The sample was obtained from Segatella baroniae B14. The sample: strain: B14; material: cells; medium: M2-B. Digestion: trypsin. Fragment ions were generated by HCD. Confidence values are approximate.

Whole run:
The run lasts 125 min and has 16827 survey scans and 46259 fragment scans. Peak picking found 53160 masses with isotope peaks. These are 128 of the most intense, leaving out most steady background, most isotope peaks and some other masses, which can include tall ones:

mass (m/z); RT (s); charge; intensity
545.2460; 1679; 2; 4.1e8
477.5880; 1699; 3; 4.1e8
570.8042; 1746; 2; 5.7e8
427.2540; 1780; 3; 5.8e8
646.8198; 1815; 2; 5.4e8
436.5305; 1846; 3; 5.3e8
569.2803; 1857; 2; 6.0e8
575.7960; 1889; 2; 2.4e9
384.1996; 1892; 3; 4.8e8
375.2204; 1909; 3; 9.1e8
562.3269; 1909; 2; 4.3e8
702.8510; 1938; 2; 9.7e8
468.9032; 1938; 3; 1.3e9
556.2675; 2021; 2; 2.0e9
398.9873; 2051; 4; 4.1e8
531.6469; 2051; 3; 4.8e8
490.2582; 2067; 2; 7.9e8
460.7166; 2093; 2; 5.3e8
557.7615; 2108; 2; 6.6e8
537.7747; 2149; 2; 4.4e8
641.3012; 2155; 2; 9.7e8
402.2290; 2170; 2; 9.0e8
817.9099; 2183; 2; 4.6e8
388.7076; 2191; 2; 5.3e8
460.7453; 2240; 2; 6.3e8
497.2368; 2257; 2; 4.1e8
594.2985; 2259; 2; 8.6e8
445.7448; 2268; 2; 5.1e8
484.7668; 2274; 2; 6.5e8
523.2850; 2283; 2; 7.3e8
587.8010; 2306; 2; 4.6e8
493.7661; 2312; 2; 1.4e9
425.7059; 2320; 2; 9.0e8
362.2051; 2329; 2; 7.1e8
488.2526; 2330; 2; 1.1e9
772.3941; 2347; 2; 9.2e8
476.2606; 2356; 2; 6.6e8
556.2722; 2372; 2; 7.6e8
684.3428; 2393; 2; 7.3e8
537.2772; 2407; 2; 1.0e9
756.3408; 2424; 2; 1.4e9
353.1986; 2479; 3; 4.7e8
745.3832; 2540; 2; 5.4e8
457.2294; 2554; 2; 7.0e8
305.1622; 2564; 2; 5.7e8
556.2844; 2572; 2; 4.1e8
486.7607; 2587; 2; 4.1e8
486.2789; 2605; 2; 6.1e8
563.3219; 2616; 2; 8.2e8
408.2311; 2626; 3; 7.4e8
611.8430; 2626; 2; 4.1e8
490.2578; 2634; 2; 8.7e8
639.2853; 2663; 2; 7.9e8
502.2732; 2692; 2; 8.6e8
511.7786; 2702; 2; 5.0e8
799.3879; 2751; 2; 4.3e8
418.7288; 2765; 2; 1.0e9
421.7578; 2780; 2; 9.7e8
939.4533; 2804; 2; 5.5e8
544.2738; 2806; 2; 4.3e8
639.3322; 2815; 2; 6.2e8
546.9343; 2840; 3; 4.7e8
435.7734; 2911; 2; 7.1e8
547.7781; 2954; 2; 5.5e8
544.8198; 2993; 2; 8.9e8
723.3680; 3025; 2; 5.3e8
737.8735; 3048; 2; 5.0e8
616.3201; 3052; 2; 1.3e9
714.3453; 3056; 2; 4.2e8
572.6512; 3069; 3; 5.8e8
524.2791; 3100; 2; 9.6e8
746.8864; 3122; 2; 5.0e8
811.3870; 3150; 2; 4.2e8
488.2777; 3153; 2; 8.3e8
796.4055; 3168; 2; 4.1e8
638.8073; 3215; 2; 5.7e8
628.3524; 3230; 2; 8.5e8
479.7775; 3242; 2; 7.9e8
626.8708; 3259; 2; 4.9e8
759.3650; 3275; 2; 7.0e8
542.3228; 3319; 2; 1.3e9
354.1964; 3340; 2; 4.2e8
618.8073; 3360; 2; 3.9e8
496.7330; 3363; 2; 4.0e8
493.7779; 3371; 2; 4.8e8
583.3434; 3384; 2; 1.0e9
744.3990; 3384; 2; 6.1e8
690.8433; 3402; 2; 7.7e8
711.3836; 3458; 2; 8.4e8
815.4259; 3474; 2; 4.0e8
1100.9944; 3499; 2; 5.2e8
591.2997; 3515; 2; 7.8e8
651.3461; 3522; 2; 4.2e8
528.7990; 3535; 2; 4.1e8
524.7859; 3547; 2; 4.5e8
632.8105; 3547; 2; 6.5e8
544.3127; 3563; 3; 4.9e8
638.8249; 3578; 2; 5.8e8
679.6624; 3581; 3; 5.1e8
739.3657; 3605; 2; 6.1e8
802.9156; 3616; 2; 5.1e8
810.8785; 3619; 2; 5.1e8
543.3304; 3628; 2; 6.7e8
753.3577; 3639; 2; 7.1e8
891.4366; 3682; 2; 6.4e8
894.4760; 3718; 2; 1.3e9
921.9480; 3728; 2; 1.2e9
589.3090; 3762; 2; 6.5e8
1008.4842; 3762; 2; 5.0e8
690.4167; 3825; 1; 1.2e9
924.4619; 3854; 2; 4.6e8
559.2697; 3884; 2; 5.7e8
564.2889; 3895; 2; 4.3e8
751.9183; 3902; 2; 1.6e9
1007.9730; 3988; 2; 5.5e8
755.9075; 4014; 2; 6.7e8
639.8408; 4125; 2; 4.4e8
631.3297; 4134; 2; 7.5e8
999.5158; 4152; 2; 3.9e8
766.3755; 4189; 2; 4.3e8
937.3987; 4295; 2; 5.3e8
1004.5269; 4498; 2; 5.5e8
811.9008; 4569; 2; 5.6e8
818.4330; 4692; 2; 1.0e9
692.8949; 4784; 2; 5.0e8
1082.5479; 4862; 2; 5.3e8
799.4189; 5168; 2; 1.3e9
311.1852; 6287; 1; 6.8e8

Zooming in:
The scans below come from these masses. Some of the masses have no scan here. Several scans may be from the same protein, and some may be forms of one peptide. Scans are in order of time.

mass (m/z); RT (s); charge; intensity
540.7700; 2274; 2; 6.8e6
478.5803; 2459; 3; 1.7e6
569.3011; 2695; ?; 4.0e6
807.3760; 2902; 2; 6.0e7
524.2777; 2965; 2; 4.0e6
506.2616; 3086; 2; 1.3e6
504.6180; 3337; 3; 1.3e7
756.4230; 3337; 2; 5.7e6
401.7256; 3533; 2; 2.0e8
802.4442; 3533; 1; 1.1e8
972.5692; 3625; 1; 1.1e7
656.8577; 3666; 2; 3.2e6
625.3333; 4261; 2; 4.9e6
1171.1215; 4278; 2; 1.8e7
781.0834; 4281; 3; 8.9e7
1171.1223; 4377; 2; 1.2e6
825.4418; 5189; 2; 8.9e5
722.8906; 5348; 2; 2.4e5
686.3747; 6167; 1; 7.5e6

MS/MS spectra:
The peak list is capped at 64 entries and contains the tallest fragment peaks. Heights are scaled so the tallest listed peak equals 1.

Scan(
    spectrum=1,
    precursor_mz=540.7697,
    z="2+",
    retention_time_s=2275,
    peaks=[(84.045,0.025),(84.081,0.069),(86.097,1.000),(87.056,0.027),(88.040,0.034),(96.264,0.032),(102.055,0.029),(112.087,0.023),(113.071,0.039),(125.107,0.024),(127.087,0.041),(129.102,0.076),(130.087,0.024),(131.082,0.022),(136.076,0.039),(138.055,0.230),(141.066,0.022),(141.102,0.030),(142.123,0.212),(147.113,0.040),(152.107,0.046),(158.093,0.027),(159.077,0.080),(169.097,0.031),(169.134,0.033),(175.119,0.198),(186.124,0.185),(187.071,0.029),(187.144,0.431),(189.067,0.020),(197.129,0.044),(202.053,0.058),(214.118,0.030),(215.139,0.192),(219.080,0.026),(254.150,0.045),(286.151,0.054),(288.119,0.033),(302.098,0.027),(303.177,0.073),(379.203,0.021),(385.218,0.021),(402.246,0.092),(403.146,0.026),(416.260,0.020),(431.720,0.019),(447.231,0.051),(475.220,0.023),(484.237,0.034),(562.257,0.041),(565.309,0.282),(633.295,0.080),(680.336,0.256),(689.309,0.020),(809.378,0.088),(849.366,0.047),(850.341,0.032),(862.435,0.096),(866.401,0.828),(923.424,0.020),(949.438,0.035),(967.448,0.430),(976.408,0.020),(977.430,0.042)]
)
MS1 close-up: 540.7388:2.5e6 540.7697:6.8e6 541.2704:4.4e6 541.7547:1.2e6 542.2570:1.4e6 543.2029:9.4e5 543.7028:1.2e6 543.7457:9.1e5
Ion assignments:
175.119  y1 +R
303.177  y2 +Q
402.246  y3 +V
565.309  y4 +Y
680.336  y5 +D
809.378  y6 +E
866.401  y7 +G
967.448  y8 +T
215.139  b2 +IT
158.093  y1-NH3
286.151  y2-NH3
385.218  y3-NH3
849.366  y7-NH3
949.438  y8-H2O
475.220  y8-H2O²⁺
197.129  b2-H2O
254.150  b3-H2O
187.144  a2
131.082  internal-TG-CO
141.066  internal-TG-H2O
159.077  internal-TG
187.071  internal-GE
288.119  internal-TGE
302.098  internal-GED
403.146  internal-TGED
84.045  imm E-H2O
86.097  imm L/I
88.040  imm D
102.055  imm E
112.087  imm R-NH3
136.076  imm Y
Call: ITGEDYVQR (0.99)
Source protein: GTP cyclohydrolase 1 type 2 homolog (PBR_1898, D8DUZ2, Segatella baroniae)

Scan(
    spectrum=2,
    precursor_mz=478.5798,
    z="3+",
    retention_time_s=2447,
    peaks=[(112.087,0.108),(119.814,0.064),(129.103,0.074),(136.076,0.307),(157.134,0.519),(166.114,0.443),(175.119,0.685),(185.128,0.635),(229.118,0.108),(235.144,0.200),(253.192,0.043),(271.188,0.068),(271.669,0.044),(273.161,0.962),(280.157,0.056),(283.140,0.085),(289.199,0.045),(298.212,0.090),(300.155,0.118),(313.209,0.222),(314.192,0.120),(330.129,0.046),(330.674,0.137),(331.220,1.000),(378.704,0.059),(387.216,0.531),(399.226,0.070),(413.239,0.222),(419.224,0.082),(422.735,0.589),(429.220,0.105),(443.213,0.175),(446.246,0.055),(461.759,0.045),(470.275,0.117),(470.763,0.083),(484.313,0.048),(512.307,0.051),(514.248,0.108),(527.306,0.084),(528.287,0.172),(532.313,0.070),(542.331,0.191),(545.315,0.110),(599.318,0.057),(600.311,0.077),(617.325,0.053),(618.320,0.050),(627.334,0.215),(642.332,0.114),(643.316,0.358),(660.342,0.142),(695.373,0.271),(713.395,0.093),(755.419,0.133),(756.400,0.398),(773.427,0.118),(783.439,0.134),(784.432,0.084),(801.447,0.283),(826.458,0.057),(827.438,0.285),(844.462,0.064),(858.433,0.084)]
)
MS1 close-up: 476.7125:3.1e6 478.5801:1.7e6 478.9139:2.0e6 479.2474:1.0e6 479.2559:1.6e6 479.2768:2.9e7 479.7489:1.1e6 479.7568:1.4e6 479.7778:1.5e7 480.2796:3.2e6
Ion assignments: no assignments
Call: unknown
A peptide near this m/z would explain some peaks: LALDVDRR, 2+, precursor 479.28. Ions: y1 175.119, b2 185.128, b3 298.212, y2 331.220, b4 413.239, y3 446.246, b5 512.307, y4 545.315, b6 627.334, y5 660.342, y6 773.427, b7 783.439, y7 844.462

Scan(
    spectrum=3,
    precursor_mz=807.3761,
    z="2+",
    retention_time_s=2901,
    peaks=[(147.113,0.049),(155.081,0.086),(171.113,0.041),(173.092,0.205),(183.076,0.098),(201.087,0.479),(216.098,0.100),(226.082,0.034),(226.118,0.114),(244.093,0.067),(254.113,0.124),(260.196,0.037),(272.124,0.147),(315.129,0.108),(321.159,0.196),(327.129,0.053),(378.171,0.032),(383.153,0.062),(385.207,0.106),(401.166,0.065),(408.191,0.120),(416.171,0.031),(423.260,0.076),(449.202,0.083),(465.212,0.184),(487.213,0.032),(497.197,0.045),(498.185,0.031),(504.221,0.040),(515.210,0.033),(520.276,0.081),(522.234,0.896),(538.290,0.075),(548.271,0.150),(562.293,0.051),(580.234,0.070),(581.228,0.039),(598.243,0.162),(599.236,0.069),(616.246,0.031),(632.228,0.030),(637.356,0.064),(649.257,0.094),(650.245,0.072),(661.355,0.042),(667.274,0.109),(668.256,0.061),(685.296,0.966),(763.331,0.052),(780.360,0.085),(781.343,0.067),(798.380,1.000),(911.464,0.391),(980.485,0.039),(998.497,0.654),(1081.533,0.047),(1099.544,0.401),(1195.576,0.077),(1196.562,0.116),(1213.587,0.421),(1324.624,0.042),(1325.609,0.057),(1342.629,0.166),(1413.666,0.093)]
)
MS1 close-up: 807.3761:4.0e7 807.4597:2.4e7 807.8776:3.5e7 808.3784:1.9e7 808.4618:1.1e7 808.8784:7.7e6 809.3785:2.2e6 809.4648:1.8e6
Ion assignments:
147.113  y1 +K
321.159  y2 +C[Propionamide]
408.191  y3 +S
465.212  y4 +G
522.234  y5 +G
685.296  y6 +Y
798.380  y7 +L
911.464  y8 +I
998.497  y9 +S
1099.544  y10 +T
1213.587  y11 +N
1342.629  y12 +E
1413.666  y13 +A
201.087  b2 +EA
272.124  b3 +A
401.166  b4 +E
515.210  b5 +N
504.221  y5-H2O
980.485  y9-H2O
1081.533  y10-H2O
1195.576  y11-H2O
1196.562  y11-NH3
1324.624  y12-H2O
1325.609  y12-NH3
183.076  b2-H2O
254.113  b3-H2O
383.153  b4-H2O
497.197  b5-H2O
498.185  b5-NH3
598.243  b6-H2O
599.236  b6-NH3
173.092  a2
487.213  a5
216.098  internal-NT
226.082  internal-EN-H2O
244.093  internal-EN
315.129  internal-AEN
Call: EAAENTSILYGGSC[Propionamide]K (0.90)
Source protein: Triosephosphate isomerase (tpiA_2, D8DVS6, Segatella baroniae)

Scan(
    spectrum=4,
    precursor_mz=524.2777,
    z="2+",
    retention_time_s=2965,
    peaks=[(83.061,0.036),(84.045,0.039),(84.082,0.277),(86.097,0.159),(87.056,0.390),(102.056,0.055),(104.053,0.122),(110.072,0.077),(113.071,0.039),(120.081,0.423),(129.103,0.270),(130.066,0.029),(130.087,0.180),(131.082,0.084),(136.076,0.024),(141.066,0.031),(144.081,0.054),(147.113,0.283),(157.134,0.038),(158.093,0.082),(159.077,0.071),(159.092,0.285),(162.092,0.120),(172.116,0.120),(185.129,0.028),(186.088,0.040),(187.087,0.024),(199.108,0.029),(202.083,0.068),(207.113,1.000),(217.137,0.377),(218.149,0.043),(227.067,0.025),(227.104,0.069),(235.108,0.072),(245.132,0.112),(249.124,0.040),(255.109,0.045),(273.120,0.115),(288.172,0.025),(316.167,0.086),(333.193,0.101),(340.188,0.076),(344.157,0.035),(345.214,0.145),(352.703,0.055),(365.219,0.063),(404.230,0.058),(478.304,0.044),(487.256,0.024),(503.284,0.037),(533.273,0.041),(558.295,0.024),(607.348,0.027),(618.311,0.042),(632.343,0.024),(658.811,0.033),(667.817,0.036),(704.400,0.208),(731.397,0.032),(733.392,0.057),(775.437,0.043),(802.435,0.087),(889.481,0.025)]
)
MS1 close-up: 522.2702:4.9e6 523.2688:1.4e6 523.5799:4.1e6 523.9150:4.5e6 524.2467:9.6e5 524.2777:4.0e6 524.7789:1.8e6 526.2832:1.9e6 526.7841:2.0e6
Ion assignments:
147.113  y1 +K
218.149  y2 +A
365.219  y3 +F
478.304  y4 +L
607.348  y5 +E
704.400  y6 +P
352.703  y6²⁺
775.437  y7 +A
889.481  y8 +N
159.077  b2 +AS
273.120  b3 +N
344.157  b4 +A
129.103  y1-H2O
130.087  y1-NH3
141.066  b2-H2O
255.109  b3-H2O
131.082  a2
340.188  internal-PEL
487.256  internal-PELF
558.295  internal-PELFA
84.045  imm E-H2O
84.082  imm K-NH3
86.097  imm L/I
87.056  imm N
102.056  imm E
120.081  imm F
Call: ASNAPELFAK (0.99)
Source protein: Triosephosphate isomerase (tpiA_2, D8DVS6, Segatella baroniae)

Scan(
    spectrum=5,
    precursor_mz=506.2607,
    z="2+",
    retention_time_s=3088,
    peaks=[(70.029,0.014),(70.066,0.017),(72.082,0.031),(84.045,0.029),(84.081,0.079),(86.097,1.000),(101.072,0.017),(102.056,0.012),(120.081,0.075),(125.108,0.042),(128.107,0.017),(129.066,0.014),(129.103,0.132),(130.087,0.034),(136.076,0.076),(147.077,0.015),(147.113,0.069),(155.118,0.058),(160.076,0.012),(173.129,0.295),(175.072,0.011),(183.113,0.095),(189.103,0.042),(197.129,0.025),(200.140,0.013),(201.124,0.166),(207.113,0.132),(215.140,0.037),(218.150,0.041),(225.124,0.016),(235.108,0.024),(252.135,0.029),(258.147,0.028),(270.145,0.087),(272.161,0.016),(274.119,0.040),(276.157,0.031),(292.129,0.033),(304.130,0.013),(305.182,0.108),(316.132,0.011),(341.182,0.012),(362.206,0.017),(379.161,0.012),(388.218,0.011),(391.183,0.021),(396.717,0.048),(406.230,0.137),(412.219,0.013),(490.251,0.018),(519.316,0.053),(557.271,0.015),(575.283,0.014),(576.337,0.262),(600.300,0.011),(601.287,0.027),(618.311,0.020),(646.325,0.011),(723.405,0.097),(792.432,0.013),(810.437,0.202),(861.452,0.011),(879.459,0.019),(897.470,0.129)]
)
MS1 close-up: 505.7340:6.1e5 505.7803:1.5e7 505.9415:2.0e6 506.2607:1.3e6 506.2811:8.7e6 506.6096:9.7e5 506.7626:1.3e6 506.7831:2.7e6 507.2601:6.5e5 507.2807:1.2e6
Ion assignments: no assignments
Call: not identified
A peptide near this m/z would explain some peaks: LSSFGLTSAK, 2+, precursor 505.78. Ions: y1 147.113, b2 201.124, y2 218.150, y3 305.182, y4 406.230, y5 519.316, y6 576.337, y7 723.405, y8 810.437, y9 897.470

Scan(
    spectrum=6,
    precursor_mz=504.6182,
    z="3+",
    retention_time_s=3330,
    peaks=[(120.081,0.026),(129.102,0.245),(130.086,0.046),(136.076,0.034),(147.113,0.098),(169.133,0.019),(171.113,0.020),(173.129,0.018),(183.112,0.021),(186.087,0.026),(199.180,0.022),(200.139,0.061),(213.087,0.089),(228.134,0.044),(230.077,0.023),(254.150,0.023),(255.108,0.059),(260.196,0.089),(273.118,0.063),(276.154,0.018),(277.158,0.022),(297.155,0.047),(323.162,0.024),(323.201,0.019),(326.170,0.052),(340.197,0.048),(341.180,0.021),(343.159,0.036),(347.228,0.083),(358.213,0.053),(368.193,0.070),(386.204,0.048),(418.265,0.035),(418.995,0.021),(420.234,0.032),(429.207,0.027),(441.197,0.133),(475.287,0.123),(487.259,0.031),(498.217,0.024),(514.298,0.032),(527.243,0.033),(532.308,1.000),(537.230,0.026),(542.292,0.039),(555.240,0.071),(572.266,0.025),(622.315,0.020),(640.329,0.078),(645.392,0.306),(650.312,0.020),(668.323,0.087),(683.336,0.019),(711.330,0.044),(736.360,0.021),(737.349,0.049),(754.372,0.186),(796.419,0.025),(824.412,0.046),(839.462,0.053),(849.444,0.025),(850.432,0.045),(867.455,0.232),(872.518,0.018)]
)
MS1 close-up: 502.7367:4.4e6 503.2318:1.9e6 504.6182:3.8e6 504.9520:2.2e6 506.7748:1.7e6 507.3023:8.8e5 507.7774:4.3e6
Ion assignments:
147.113  y1 +K
260.196  y2 +L
347.228  y3 +S
418.265  y4 +A
475.287  y5 +G
532.308  y6 +G
645.392  y7 +I
323.201  y7²⁺
872.518  y10 +GGL
200.139  b2 +AK
640.329  b6
754.372  b8 +GG
867.455  b9 +L
129.102  y1-H2O
130.086  y1-NH3
514.298  y6-H2O
183.112  b2-NH3
254.150  b5-H2O²⁺
622.315  b6-H2O
736.360  b8-H2O
737.349  b8-NH3
849.444  b9-H2O
850.432  b9-NH3
839.462  a9
171.113  internal-GL
186.087  internal-GGA
213.087  internal-PD
228.134  internal-GGL
230.077  internal-DGG
273.118  internal-GGAS
326.170  internal-PDI
341.180  internal-KPD
343.159  internal-IDGG
441.197  internal-PDID
498.217  internal-PDIDG
555.240  internal-PDIDGG
Call: AKPDIDGGLIGGASLK (0.98)
Source protein: Triosephosphate isomerase (tpiA_2, D8DVS6, Segatella baroniae)

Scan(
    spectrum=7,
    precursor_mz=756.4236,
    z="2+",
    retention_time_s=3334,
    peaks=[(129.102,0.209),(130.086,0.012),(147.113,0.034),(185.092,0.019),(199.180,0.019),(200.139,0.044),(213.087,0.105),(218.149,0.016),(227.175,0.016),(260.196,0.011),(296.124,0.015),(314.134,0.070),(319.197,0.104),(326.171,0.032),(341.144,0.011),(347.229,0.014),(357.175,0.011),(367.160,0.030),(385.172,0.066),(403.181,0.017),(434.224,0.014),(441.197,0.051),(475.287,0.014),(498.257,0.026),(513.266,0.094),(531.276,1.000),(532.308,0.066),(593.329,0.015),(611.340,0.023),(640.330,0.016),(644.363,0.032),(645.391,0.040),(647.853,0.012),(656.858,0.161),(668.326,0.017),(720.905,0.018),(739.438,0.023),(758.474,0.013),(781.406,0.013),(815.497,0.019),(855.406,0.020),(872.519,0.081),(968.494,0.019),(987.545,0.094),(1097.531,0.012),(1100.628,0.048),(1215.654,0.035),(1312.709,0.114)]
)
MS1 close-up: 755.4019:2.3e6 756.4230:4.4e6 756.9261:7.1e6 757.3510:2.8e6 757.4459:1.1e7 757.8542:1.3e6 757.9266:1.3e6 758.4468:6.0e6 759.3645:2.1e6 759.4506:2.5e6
The same neutral mass as scan 6, in a different charge state and at about the same time. Shared peaks include that scan's b6, y1, y2, y3, y5, y6, y7 and y10.
Ion assignments:
147.113  y1 +K
260.196  y2 +L
347.229  y3 +S
475.287  y5 +GA
532.308  y6 +G
645.391  y7 +I
758.474  y8 +L
815.497  y9 +G
872.519  y10 +G
987.545  y11 +D
1100.628  y12 +I
1215.654  y13 +D
1312.709  y14 +P
656.858  y14²⁺
720.905  y15²⁺ +K
200.139  b2 +AK
640.330  b6
129.102  y1-H2O
130.086  y1-NH3
647.853  y14-H2O²⁺
326.171  internal-PDI
441.197  internal-PDID
Call: AKPDIDGGLIGGASLK (0.99)
Source protein: Triosephosphate isomerase (tpiA_2, D8DVS6, Segatella baroniae)

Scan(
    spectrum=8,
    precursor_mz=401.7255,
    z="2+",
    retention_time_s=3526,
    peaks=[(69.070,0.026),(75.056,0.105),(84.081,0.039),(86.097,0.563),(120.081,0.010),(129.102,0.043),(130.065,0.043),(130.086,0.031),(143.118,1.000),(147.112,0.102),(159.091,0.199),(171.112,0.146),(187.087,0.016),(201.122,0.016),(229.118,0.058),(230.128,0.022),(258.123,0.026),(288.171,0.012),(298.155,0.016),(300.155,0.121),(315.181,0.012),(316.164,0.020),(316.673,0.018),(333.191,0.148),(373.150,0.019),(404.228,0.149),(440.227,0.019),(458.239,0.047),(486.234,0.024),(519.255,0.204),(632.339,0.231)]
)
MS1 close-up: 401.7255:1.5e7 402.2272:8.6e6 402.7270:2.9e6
Ion assignments:
147.112  y1 +K
333.191  y2 +W
404.228  y3 +A
519.255  y4 +D
632.339  y5 +I
316.673  y5²⁺
171.112  b2 +GI
129.102  y1-H2O
130.086  y1-NH3
315.181  y2-H2O
316.164  y2-NH3
143.118  a2
201.122  internal-ID-CO
229.118  internal-ID
230.128  internal-AW-CO
258.123  internal-AW
300.155  internal-IDA
373.150  internal-DAW
486.234  internal-IDAW
84.081  imm K-NH3
86.097  imm L/I
159.091  imm W
Call: GIIDAWK (0.99)
Source protein: Triosephosphate isomerase (tpiA_2, D8DVS6, Segatella baroniae)

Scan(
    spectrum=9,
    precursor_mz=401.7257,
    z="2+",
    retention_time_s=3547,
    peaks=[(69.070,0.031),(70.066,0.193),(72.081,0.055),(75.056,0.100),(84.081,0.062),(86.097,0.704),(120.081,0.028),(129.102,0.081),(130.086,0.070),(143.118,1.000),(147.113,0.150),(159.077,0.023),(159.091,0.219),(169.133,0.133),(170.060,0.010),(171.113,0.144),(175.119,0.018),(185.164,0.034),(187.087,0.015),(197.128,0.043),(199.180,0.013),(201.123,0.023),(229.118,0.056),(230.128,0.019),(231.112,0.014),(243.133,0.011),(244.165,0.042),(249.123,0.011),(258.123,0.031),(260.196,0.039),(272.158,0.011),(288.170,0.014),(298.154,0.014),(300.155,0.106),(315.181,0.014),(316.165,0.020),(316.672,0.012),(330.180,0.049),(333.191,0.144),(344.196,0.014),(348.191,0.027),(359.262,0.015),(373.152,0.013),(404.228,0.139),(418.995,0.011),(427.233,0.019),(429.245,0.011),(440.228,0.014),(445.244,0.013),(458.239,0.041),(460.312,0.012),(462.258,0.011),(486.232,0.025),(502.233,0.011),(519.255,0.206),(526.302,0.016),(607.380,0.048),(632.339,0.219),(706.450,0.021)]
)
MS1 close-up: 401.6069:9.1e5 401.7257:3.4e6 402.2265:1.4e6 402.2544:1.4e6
The same precursor as scan 8 and at about the same time. Recurring here: scan 8's b2, y1, y2, y3, y4, y5 and y5²⁺.
Ion assignments:
147.113  y1 +K
333.191  y2 +W
404.228  y3 +A
519.255  y4 +D
632.339  y5 +I
316.672  y5²⁺
171.113  b2 +GI
129.102  y1-H2O
130.086  y1-NH3
315.181  y2-H2O
316.165  y2-NH3
502.233  y4-NH3
143.118  a2
201.123  internal-ID-CO
229.118  internal-ID
230.128  internal-AW-CO
258.123  internal-AW
300.155  internal-IDA
373.152  internal-DAW
486.232  internal-IDAW
84.081  imm K-NH3
86.097  imm L/I
159.091  imm W
Call: GIIDAWK (0.99)
Source protein: Triosephosphate isomerase (tpiA_2, D8DVS6, Segatella baroniae)

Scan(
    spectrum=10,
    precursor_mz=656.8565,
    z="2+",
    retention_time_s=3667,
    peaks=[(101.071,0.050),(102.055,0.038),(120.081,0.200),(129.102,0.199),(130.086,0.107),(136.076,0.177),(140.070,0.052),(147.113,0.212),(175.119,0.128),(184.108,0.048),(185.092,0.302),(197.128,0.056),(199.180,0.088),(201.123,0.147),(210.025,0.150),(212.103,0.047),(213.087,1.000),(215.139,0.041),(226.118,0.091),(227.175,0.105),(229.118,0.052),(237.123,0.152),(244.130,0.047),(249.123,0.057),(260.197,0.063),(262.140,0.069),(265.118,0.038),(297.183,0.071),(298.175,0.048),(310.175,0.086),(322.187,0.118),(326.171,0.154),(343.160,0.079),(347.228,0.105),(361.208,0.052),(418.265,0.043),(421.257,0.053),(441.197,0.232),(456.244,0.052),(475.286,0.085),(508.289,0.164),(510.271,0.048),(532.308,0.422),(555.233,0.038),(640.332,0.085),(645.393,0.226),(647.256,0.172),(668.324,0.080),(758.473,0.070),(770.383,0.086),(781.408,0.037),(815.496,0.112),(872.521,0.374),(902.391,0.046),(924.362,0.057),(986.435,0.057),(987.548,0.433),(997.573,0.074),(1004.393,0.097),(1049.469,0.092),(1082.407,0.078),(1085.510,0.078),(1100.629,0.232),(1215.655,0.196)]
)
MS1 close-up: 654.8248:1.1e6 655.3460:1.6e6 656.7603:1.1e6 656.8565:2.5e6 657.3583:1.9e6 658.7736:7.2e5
Compared with scan 7, this peptide measures about 199.13 Da lighter. The peaks in common include scan 7's y6, y7, y8, y9, y10, y11, y12 and y13. Moved by the same mass: that scan's b6 to 441.197 (b4 here).
Ion assignments:
147.113  y1 +K
260.197  y2 +L
347.228  y3 +S
418.265  y4 +A
475.286  y5 +G
532.308  y6 +G
645.393  y7 +I
758.473  y8 +L
815.496  y9 +G
872.521  y10 +G
987.548  y11 +D
1100.629  y12 +I
1215.655  y13 +D
213.087  b2 +PD
326.171  b3 +I
441.197  b4 +D
668.324  b7 +GGL
781.408  b8 +I
129.102  y1-H2O
130.086  y1-NH3
185.092  a2
298.175  a3
640.332  a7
199.180  internal-LI-CO
201.123  internal-SL
227.175  internal-LI
229.118  internal-DI
343.160  internal-IDGG
Call: PDIDGGLIGGASLK (0.99)
Source protein: Triosephosphate isomerase (tpiA_2, D8DVS6, Segatella baroniae)

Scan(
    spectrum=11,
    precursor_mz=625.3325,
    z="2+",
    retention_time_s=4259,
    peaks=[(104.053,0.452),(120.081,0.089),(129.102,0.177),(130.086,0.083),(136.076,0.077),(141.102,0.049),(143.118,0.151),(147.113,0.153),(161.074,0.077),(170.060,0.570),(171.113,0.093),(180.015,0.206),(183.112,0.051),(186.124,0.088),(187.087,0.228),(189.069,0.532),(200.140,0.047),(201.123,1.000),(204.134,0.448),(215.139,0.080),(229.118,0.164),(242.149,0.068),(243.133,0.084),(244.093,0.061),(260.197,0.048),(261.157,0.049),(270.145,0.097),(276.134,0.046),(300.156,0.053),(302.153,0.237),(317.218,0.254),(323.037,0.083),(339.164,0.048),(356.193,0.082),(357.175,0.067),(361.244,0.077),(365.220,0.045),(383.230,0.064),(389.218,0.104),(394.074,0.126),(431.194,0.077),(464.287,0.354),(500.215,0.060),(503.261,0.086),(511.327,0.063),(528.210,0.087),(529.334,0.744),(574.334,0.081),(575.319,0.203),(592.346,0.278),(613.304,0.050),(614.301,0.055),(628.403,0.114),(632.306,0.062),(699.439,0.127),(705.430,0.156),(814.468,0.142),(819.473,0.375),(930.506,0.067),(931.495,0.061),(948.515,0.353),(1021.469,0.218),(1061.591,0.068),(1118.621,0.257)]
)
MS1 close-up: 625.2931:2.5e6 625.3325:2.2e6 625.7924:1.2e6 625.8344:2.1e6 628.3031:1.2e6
Ion assignments:
147.113  y1 +K
204.134  y2 +G
317.218  y3 +L
464.287  y4 +F
592.346  y5 +Q
705.430  y6 +I
819.473  y7 +N
948.515  y8 +E
1061.591  y9 +L
1118.621  y10 +G
189.069  b2 +MG
302.153  b3 +L
431.194  b4 +E
129.102  y1-H2O
130.086  y1-NH3
186.124  y2-H2O
575.319  y5-NH3
930.506  y8-H2O
931.495  y8-NH3
528.210  b5-NH3
161.074  a2
143.118  internal-GL-CO
171.113  internal-GL
215.139  internal-LE-CO
242.149  internal-IQ
243.133  internal-LE
244.093  internal-EN
276.134  internal-QF
300.156  internal-GLE
339.164  internal-LEN-H2O
356.193  internal-NIQ
357.175  internal-LEN
389.218  internal-IQF
503.261  internal-NIQF
104.053  imm M
120.081  imm F
Call: MGLENIQFLGK (0.99)
Source protein: GTP cyclohydrolase 1 type 2 homolog (PBR_1898, D8DUZ2, Segatella baroniae)

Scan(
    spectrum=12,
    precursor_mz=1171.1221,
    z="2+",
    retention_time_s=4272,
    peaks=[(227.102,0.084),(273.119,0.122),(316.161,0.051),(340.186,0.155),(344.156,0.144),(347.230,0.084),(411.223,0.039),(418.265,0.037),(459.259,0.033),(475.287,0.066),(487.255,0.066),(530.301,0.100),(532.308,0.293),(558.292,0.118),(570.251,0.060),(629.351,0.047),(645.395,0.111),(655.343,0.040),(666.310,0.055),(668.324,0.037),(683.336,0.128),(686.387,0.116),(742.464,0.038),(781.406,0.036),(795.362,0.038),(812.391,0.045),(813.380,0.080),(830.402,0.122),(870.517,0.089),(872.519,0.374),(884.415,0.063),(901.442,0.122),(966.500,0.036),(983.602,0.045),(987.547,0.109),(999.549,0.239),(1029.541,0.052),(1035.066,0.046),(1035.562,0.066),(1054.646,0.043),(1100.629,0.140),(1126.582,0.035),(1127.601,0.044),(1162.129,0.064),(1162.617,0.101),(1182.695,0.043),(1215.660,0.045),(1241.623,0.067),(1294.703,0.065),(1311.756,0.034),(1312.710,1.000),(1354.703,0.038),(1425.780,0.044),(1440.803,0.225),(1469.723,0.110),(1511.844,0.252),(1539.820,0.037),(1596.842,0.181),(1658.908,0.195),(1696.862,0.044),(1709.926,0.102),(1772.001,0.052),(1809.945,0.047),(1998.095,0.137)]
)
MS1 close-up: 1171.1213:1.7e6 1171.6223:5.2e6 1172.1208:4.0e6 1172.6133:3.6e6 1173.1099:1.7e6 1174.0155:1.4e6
Relative to scan 6, the neutral mass is about 829.40 Da heavier. Recurring here: that scan's y3, y4, y5, y6, y7 and y10. Moved by the same mass: that scan's b2 to 1029.541 (b10 here), b6 to 1469.723 (b14 here), b9 to 1696.862 (b17 here).
Ion assignments:
347.230  y3 +SLK
418.265  y4 +A
475.287  y5 +G
532.308  y6 +G
645.395  y7 +I
872.519  y10 +GGL
987.547  y11 +D
1100.629  y12 +I
1215.660  y13 +D
1312.710  y14 +P
1440.803  y15 +K
1511.844  y16 +A
1658.908  y17 +F
1772.001  y18 +L
1998.095  y20 +PE
999.549  y20²⁺
1035.066  y21²⁺ +A
273.119  b3 +ASN
344.156  b4 +A
570.251  b6 +PE
683.336  b7 +L
830.402  b8 +F
901.442  b9 +A
1029.541  b10 +K
1126.582  b11 +P
1241.623  b12 +D
1354.703  b13 +I
1469.723  b14 +D
1696.862  b17 +GGL
1809.945  b18 +I
1294.703  y14-H2O
666.310  b7-NH3
812.391  b8-H2O
813.380  b8-NH3
884.415  b9-NH3
316.161  a4
655.343  a7
1162.617  p-NH3²⁺
227.102  internal-PE
340.186  internal-PEL
411.223  internal-APEL
487.255  internal-PELF
558.292  internal-PELFA
686.387  internal-PELFAK
1035.562  y21²⁺ iso1
Call: ASNAPELFAKPDIDGGLIGGASLK (0.99)
Source protein: Triosephosphate isomerase (tpiA_2, D8DVS6, Segatella baroniae)
Likely interfering peptide: AEAYAQLGNNEQAIQLVNQIR, 2+, precursor 1172.10. Ions: y4 530.301, y7 870.517, y8 983.602, y10 1182.695, y12 1425.780, y13 1539.820, y14 1596.842, y15 1709.926

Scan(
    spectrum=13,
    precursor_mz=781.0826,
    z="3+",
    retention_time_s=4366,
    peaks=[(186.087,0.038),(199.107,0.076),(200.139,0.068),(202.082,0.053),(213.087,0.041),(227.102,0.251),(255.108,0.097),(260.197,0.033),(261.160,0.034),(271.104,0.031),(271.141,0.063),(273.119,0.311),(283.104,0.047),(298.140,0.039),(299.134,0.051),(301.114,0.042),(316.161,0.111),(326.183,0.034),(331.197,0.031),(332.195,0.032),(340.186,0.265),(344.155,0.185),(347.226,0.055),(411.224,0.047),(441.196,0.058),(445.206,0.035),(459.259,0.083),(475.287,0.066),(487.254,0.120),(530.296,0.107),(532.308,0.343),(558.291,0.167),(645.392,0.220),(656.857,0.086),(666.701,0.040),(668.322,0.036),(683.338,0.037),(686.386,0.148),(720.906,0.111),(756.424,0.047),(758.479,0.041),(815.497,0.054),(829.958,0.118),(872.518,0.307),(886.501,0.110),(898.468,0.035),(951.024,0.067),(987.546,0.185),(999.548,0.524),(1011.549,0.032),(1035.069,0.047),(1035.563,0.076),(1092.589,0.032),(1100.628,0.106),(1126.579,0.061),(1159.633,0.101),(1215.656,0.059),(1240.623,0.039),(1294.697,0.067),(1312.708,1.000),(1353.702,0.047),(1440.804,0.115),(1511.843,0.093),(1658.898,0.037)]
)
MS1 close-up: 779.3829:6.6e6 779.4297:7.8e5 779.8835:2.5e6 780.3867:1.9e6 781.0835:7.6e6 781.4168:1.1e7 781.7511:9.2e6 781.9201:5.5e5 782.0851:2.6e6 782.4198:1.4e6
The same neutral mass as scan 12, in a different charge state, but 2 min later. The peaks in common include that scan's y12, y13, y14, y15, y16, y17, y20²⁺ and y21²⁺.
Ion assignments:
260.197  y2 +LK
347.226  y3 +S
475.287  y5 +GA
532.308  y6 +G
645.392  y7 +I
758.479  y8 +L
815.497  y9 +G
872.518  y10 +G
987.546  y11 +D
1100.628  y12 +I
1215.656  y13 +D
1312.708  y14 +P
656.857  y14²⁺
1440.804  y15 +K
720.906  y15²⁺
1511.843  y16 +A
756.424  y16²⁺
1658.898  y17 +F
829.958  y17²⁺
886.501  y18²⁺ +L
951.024  y19²⁺ +E
999.548  y20²⁺ +P
1035.069  y21²⁺ +A
273.119  b3 +ASN
344.155  b4 +A
683.338  b7 +PEL
1126.579  b11
1294.697  y14-H2O
255.108  b3-H2O
316.161  a4
186.087  internal-NA
199.107  internal-PE-CO
200.139  internal-AK
202.082  internal-SN
213.087  internal-PD
227.102  internal-PE
261.160  internal-LF
298.140  internal-APE
332.195  internal-LFA
340.186  internal-PEL
411.224  internal-APEL
441.196  internal-PDID
487.254  internal-PELF
558.291  internal-PELFA
686.386  internal-PELFAK
1035.563  y21²⁺ iso1
Call: ASNAPELFAKPDIDGGLIGGASLK (0.99)
Source protein: Triosephosphate isomerase (tpiA_2, D8DVS6, Segatella baroniae)

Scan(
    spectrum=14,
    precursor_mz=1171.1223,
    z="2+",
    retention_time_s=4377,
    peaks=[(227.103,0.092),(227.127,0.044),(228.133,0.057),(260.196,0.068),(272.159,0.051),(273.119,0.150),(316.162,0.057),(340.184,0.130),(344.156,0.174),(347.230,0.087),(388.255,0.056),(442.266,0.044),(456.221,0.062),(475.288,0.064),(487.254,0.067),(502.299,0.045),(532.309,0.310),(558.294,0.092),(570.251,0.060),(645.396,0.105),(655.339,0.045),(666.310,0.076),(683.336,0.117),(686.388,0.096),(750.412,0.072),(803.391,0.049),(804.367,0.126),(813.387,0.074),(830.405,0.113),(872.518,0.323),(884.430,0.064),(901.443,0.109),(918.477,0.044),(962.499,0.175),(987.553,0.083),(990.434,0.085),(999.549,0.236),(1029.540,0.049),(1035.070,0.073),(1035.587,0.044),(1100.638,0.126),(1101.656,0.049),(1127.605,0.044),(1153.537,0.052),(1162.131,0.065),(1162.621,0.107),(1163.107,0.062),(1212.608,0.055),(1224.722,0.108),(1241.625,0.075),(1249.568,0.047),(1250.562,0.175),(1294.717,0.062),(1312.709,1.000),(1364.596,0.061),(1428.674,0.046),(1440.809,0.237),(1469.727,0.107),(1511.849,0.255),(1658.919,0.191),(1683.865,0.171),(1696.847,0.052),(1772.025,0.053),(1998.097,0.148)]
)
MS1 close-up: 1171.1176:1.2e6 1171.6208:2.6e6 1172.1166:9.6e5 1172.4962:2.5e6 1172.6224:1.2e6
The same precursor as scan 12, but 2 min later. Recurring here: scan 12's y14, y15, y16, y17, y18, y20, y20²⁺ and y21²⁺.
Ion assignments:
260.196  y2 +LK
347.230  y3 +S
475.288  y5 +GA
532.309  y6 +G
645.396  y7 +I
872.518  y10 +GGL
987.553  y11 +D
1100.638  y12 +I
1312.709  y14 +PD
1440.809  y15 +K
1511.849  y16 +A
1658.919  y17 +F
1772.025  y18 +L
1998.097  y20 +PE
999.549  y20²⁺
1035.070  y21²⁺ +A
273.119  b3 +ASN
344.156  b4 +A
570.251  b6 +PE
683.336  b7 +L
830.405  b8 +F
901.443  b9 +A
1029.540  b10 +K
1241.625  b12 +PD
1469.727  b14 +ID
1696.847  b17 +GGL
962.499  b20²⁺ +IGG
1294.717  y14-H2O
666.310  b7-NH3
813.387  b8-NH3
884.430  b9-NH3
316.162  a4
655.339  a7
1162.131  p-H2O²⁺
1162.621  p-NH3²⁺
227.103  internal-PE
228.133  internal-GGL
272.159  internal-ASL
340.184  internal-PEL
487.254  internal-PELF
558.294  internal-PELFA
686.388  internal-PELFAK
Call: ASNAPELFAKPDIDGGLIGGASLK (0.99)
Source protein: Triosephosphate isomerase (tpiA_2, D8DVS6, Segatella baroniae)

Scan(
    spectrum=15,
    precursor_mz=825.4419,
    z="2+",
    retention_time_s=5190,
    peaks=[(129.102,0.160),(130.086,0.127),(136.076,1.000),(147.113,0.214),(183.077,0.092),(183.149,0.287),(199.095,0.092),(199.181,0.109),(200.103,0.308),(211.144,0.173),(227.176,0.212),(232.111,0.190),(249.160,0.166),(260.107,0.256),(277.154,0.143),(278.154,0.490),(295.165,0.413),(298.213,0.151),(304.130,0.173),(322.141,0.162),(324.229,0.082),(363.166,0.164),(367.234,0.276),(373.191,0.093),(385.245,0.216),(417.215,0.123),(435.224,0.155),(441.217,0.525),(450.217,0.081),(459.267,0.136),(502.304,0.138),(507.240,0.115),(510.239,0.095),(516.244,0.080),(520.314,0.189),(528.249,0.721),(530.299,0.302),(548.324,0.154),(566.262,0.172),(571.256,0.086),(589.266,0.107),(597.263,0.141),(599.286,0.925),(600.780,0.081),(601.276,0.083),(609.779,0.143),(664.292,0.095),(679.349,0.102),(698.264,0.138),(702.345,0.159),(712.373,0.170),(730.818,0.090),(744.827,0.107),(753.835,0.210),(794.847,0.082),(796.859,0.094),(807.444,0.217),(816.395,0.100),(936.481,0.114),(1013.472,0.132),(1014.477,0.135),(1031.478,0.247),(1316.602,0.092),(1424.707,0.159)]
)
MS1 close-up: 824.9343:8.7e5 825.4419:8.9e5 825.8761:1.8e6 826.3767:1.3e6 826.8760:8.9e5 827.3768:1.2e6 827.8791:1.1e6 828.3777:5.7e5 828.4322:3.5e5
Ion assignments:
295.165  y2 +YL
260.107  b2 +C[Carbamidomethyl]V
373.191  b3 +L
589.266  b5 +SE
702.345  b6 +I
816.395  b7 +N
1031.478  b9 +TN
277.154  y2-H2O
571.256  b5-H2O
1013.472  b9-H2O
232.111  a2
324.229  internal-PII
136.076  imm Y
1014.477  b9-H2O iso1
Call: C[Carbamidomethyl]VLSEINTNPIIYL with an M+1 precursor (0.90)
Source protein: GTP cyclohydrolase 1 type 2 homolog (PBR_1898, D8DUZ2, Segatella baroniae)

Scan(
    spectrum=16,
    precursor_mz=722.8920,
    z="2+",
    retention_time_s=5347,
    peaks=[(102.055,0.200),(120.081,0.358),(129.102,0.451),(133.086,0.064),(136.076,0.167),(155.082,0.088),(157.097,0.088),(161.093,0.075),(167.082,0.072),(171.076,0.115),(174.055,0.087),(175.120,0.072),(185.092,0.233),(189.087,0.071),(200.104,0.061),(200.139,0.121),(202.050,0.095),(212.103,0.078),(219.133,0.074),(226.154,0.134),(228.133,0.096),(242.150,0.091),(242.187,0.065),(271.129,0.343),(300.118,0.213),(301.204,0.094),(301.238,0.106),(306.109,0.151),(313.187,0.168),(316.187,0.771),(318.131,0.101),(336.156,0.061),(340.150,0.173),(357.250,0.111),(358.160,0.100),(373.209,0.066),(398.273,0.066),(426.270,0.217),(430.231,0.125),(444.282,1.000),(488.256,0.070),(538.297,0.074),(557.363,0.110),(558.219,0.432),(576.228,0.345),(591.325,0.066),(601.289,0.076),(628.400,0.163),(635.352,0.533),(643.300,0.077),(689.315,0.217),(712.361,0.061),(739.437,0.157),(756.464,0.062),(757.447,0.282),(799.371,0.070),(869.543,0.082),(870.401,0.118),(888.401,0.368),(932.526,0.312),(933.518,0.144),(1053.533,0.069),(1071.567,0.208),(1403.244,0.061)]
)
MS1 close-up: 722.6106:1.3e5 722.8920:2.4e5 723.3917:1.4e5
Ion assignments: no assignments
Call: no peptide assigned

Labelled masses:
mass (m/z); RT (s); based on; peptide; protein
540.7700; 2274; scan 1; ITGEDYVQR; GTP cyclohydrolase 1 type 2 homolog (D8DUZ2)
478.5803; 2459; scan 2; unknown; -
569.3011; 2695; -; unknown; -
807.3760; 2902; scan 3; EAAENTSILYGGSC[Propionamide]K; Triosephosphate isomerase (D8DVS6)
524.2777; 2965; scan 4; ASNAPELFAK; Triosephosphate isomerase (D8DVS6)
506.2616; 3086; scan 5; unknown; -
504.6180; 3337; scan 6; AKPDIDGGLIGGASLK; Triosephosphate isomerase (D8DVS6)
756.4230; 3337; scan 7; AKPDIDGGLIGGASLK; Triosephosphate isomerase (D8DVS6)
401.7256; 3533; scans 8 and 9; GIIDAWK; Triosephosphate isomerase (D8DVS6)
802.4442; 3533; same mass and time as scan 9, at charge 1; GIIDAWK; Triosephosphate isomerase (D8DVS6)
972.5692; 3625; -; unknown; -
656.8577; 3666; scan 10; PDIDGGLIGGASLK; Triosephosphate isomerase (D8DVS6)
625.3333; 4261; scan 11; MGLENIQFLGK; GTP cyclohydrolase 1 type 2 homolog (D8DUZ2)
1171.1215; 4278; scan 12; ASNAPELFAKPDIDGGLIGGASLK; Triosephosphate isomerase (D8DVS6)
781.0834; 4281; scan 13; ASNAPELFAKPDIDGGLIGGASLK; Triosephosphate isomerase (D8DVS6)
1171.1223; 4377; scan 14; ASNAPELFAKPDIDGGLIGGASLK; Triosephosphate isomerase (D8DVS6)
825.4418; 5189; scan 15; C[Carbamidomethyl]VLSEINTNPIIYL with an M+1 precursor; GTP cyclohydrolase 1 type 2 homolog (D8DUZ2)
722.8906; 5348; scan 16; unknown; -
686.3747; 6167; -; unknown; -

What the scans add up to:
- Scans 1, 11 and 15: 3 peptides of GTP cyclohydrolase 1 type 2 homolog (PBR_1898, D8DUZ2, Segatella baroniae). These scans cover residues 75-83, 117-127 and 257-270 of its 270 residues.
- Scans 3, 4, 6, 7, 8, 9, 10, 12, 13 and 14: 6 peptides of Triosephosphate isomerase (tpiA_2, D8DVS6, Segatella baroniae). These scans cover residues 202-240 and 246-252 of its 252 residues.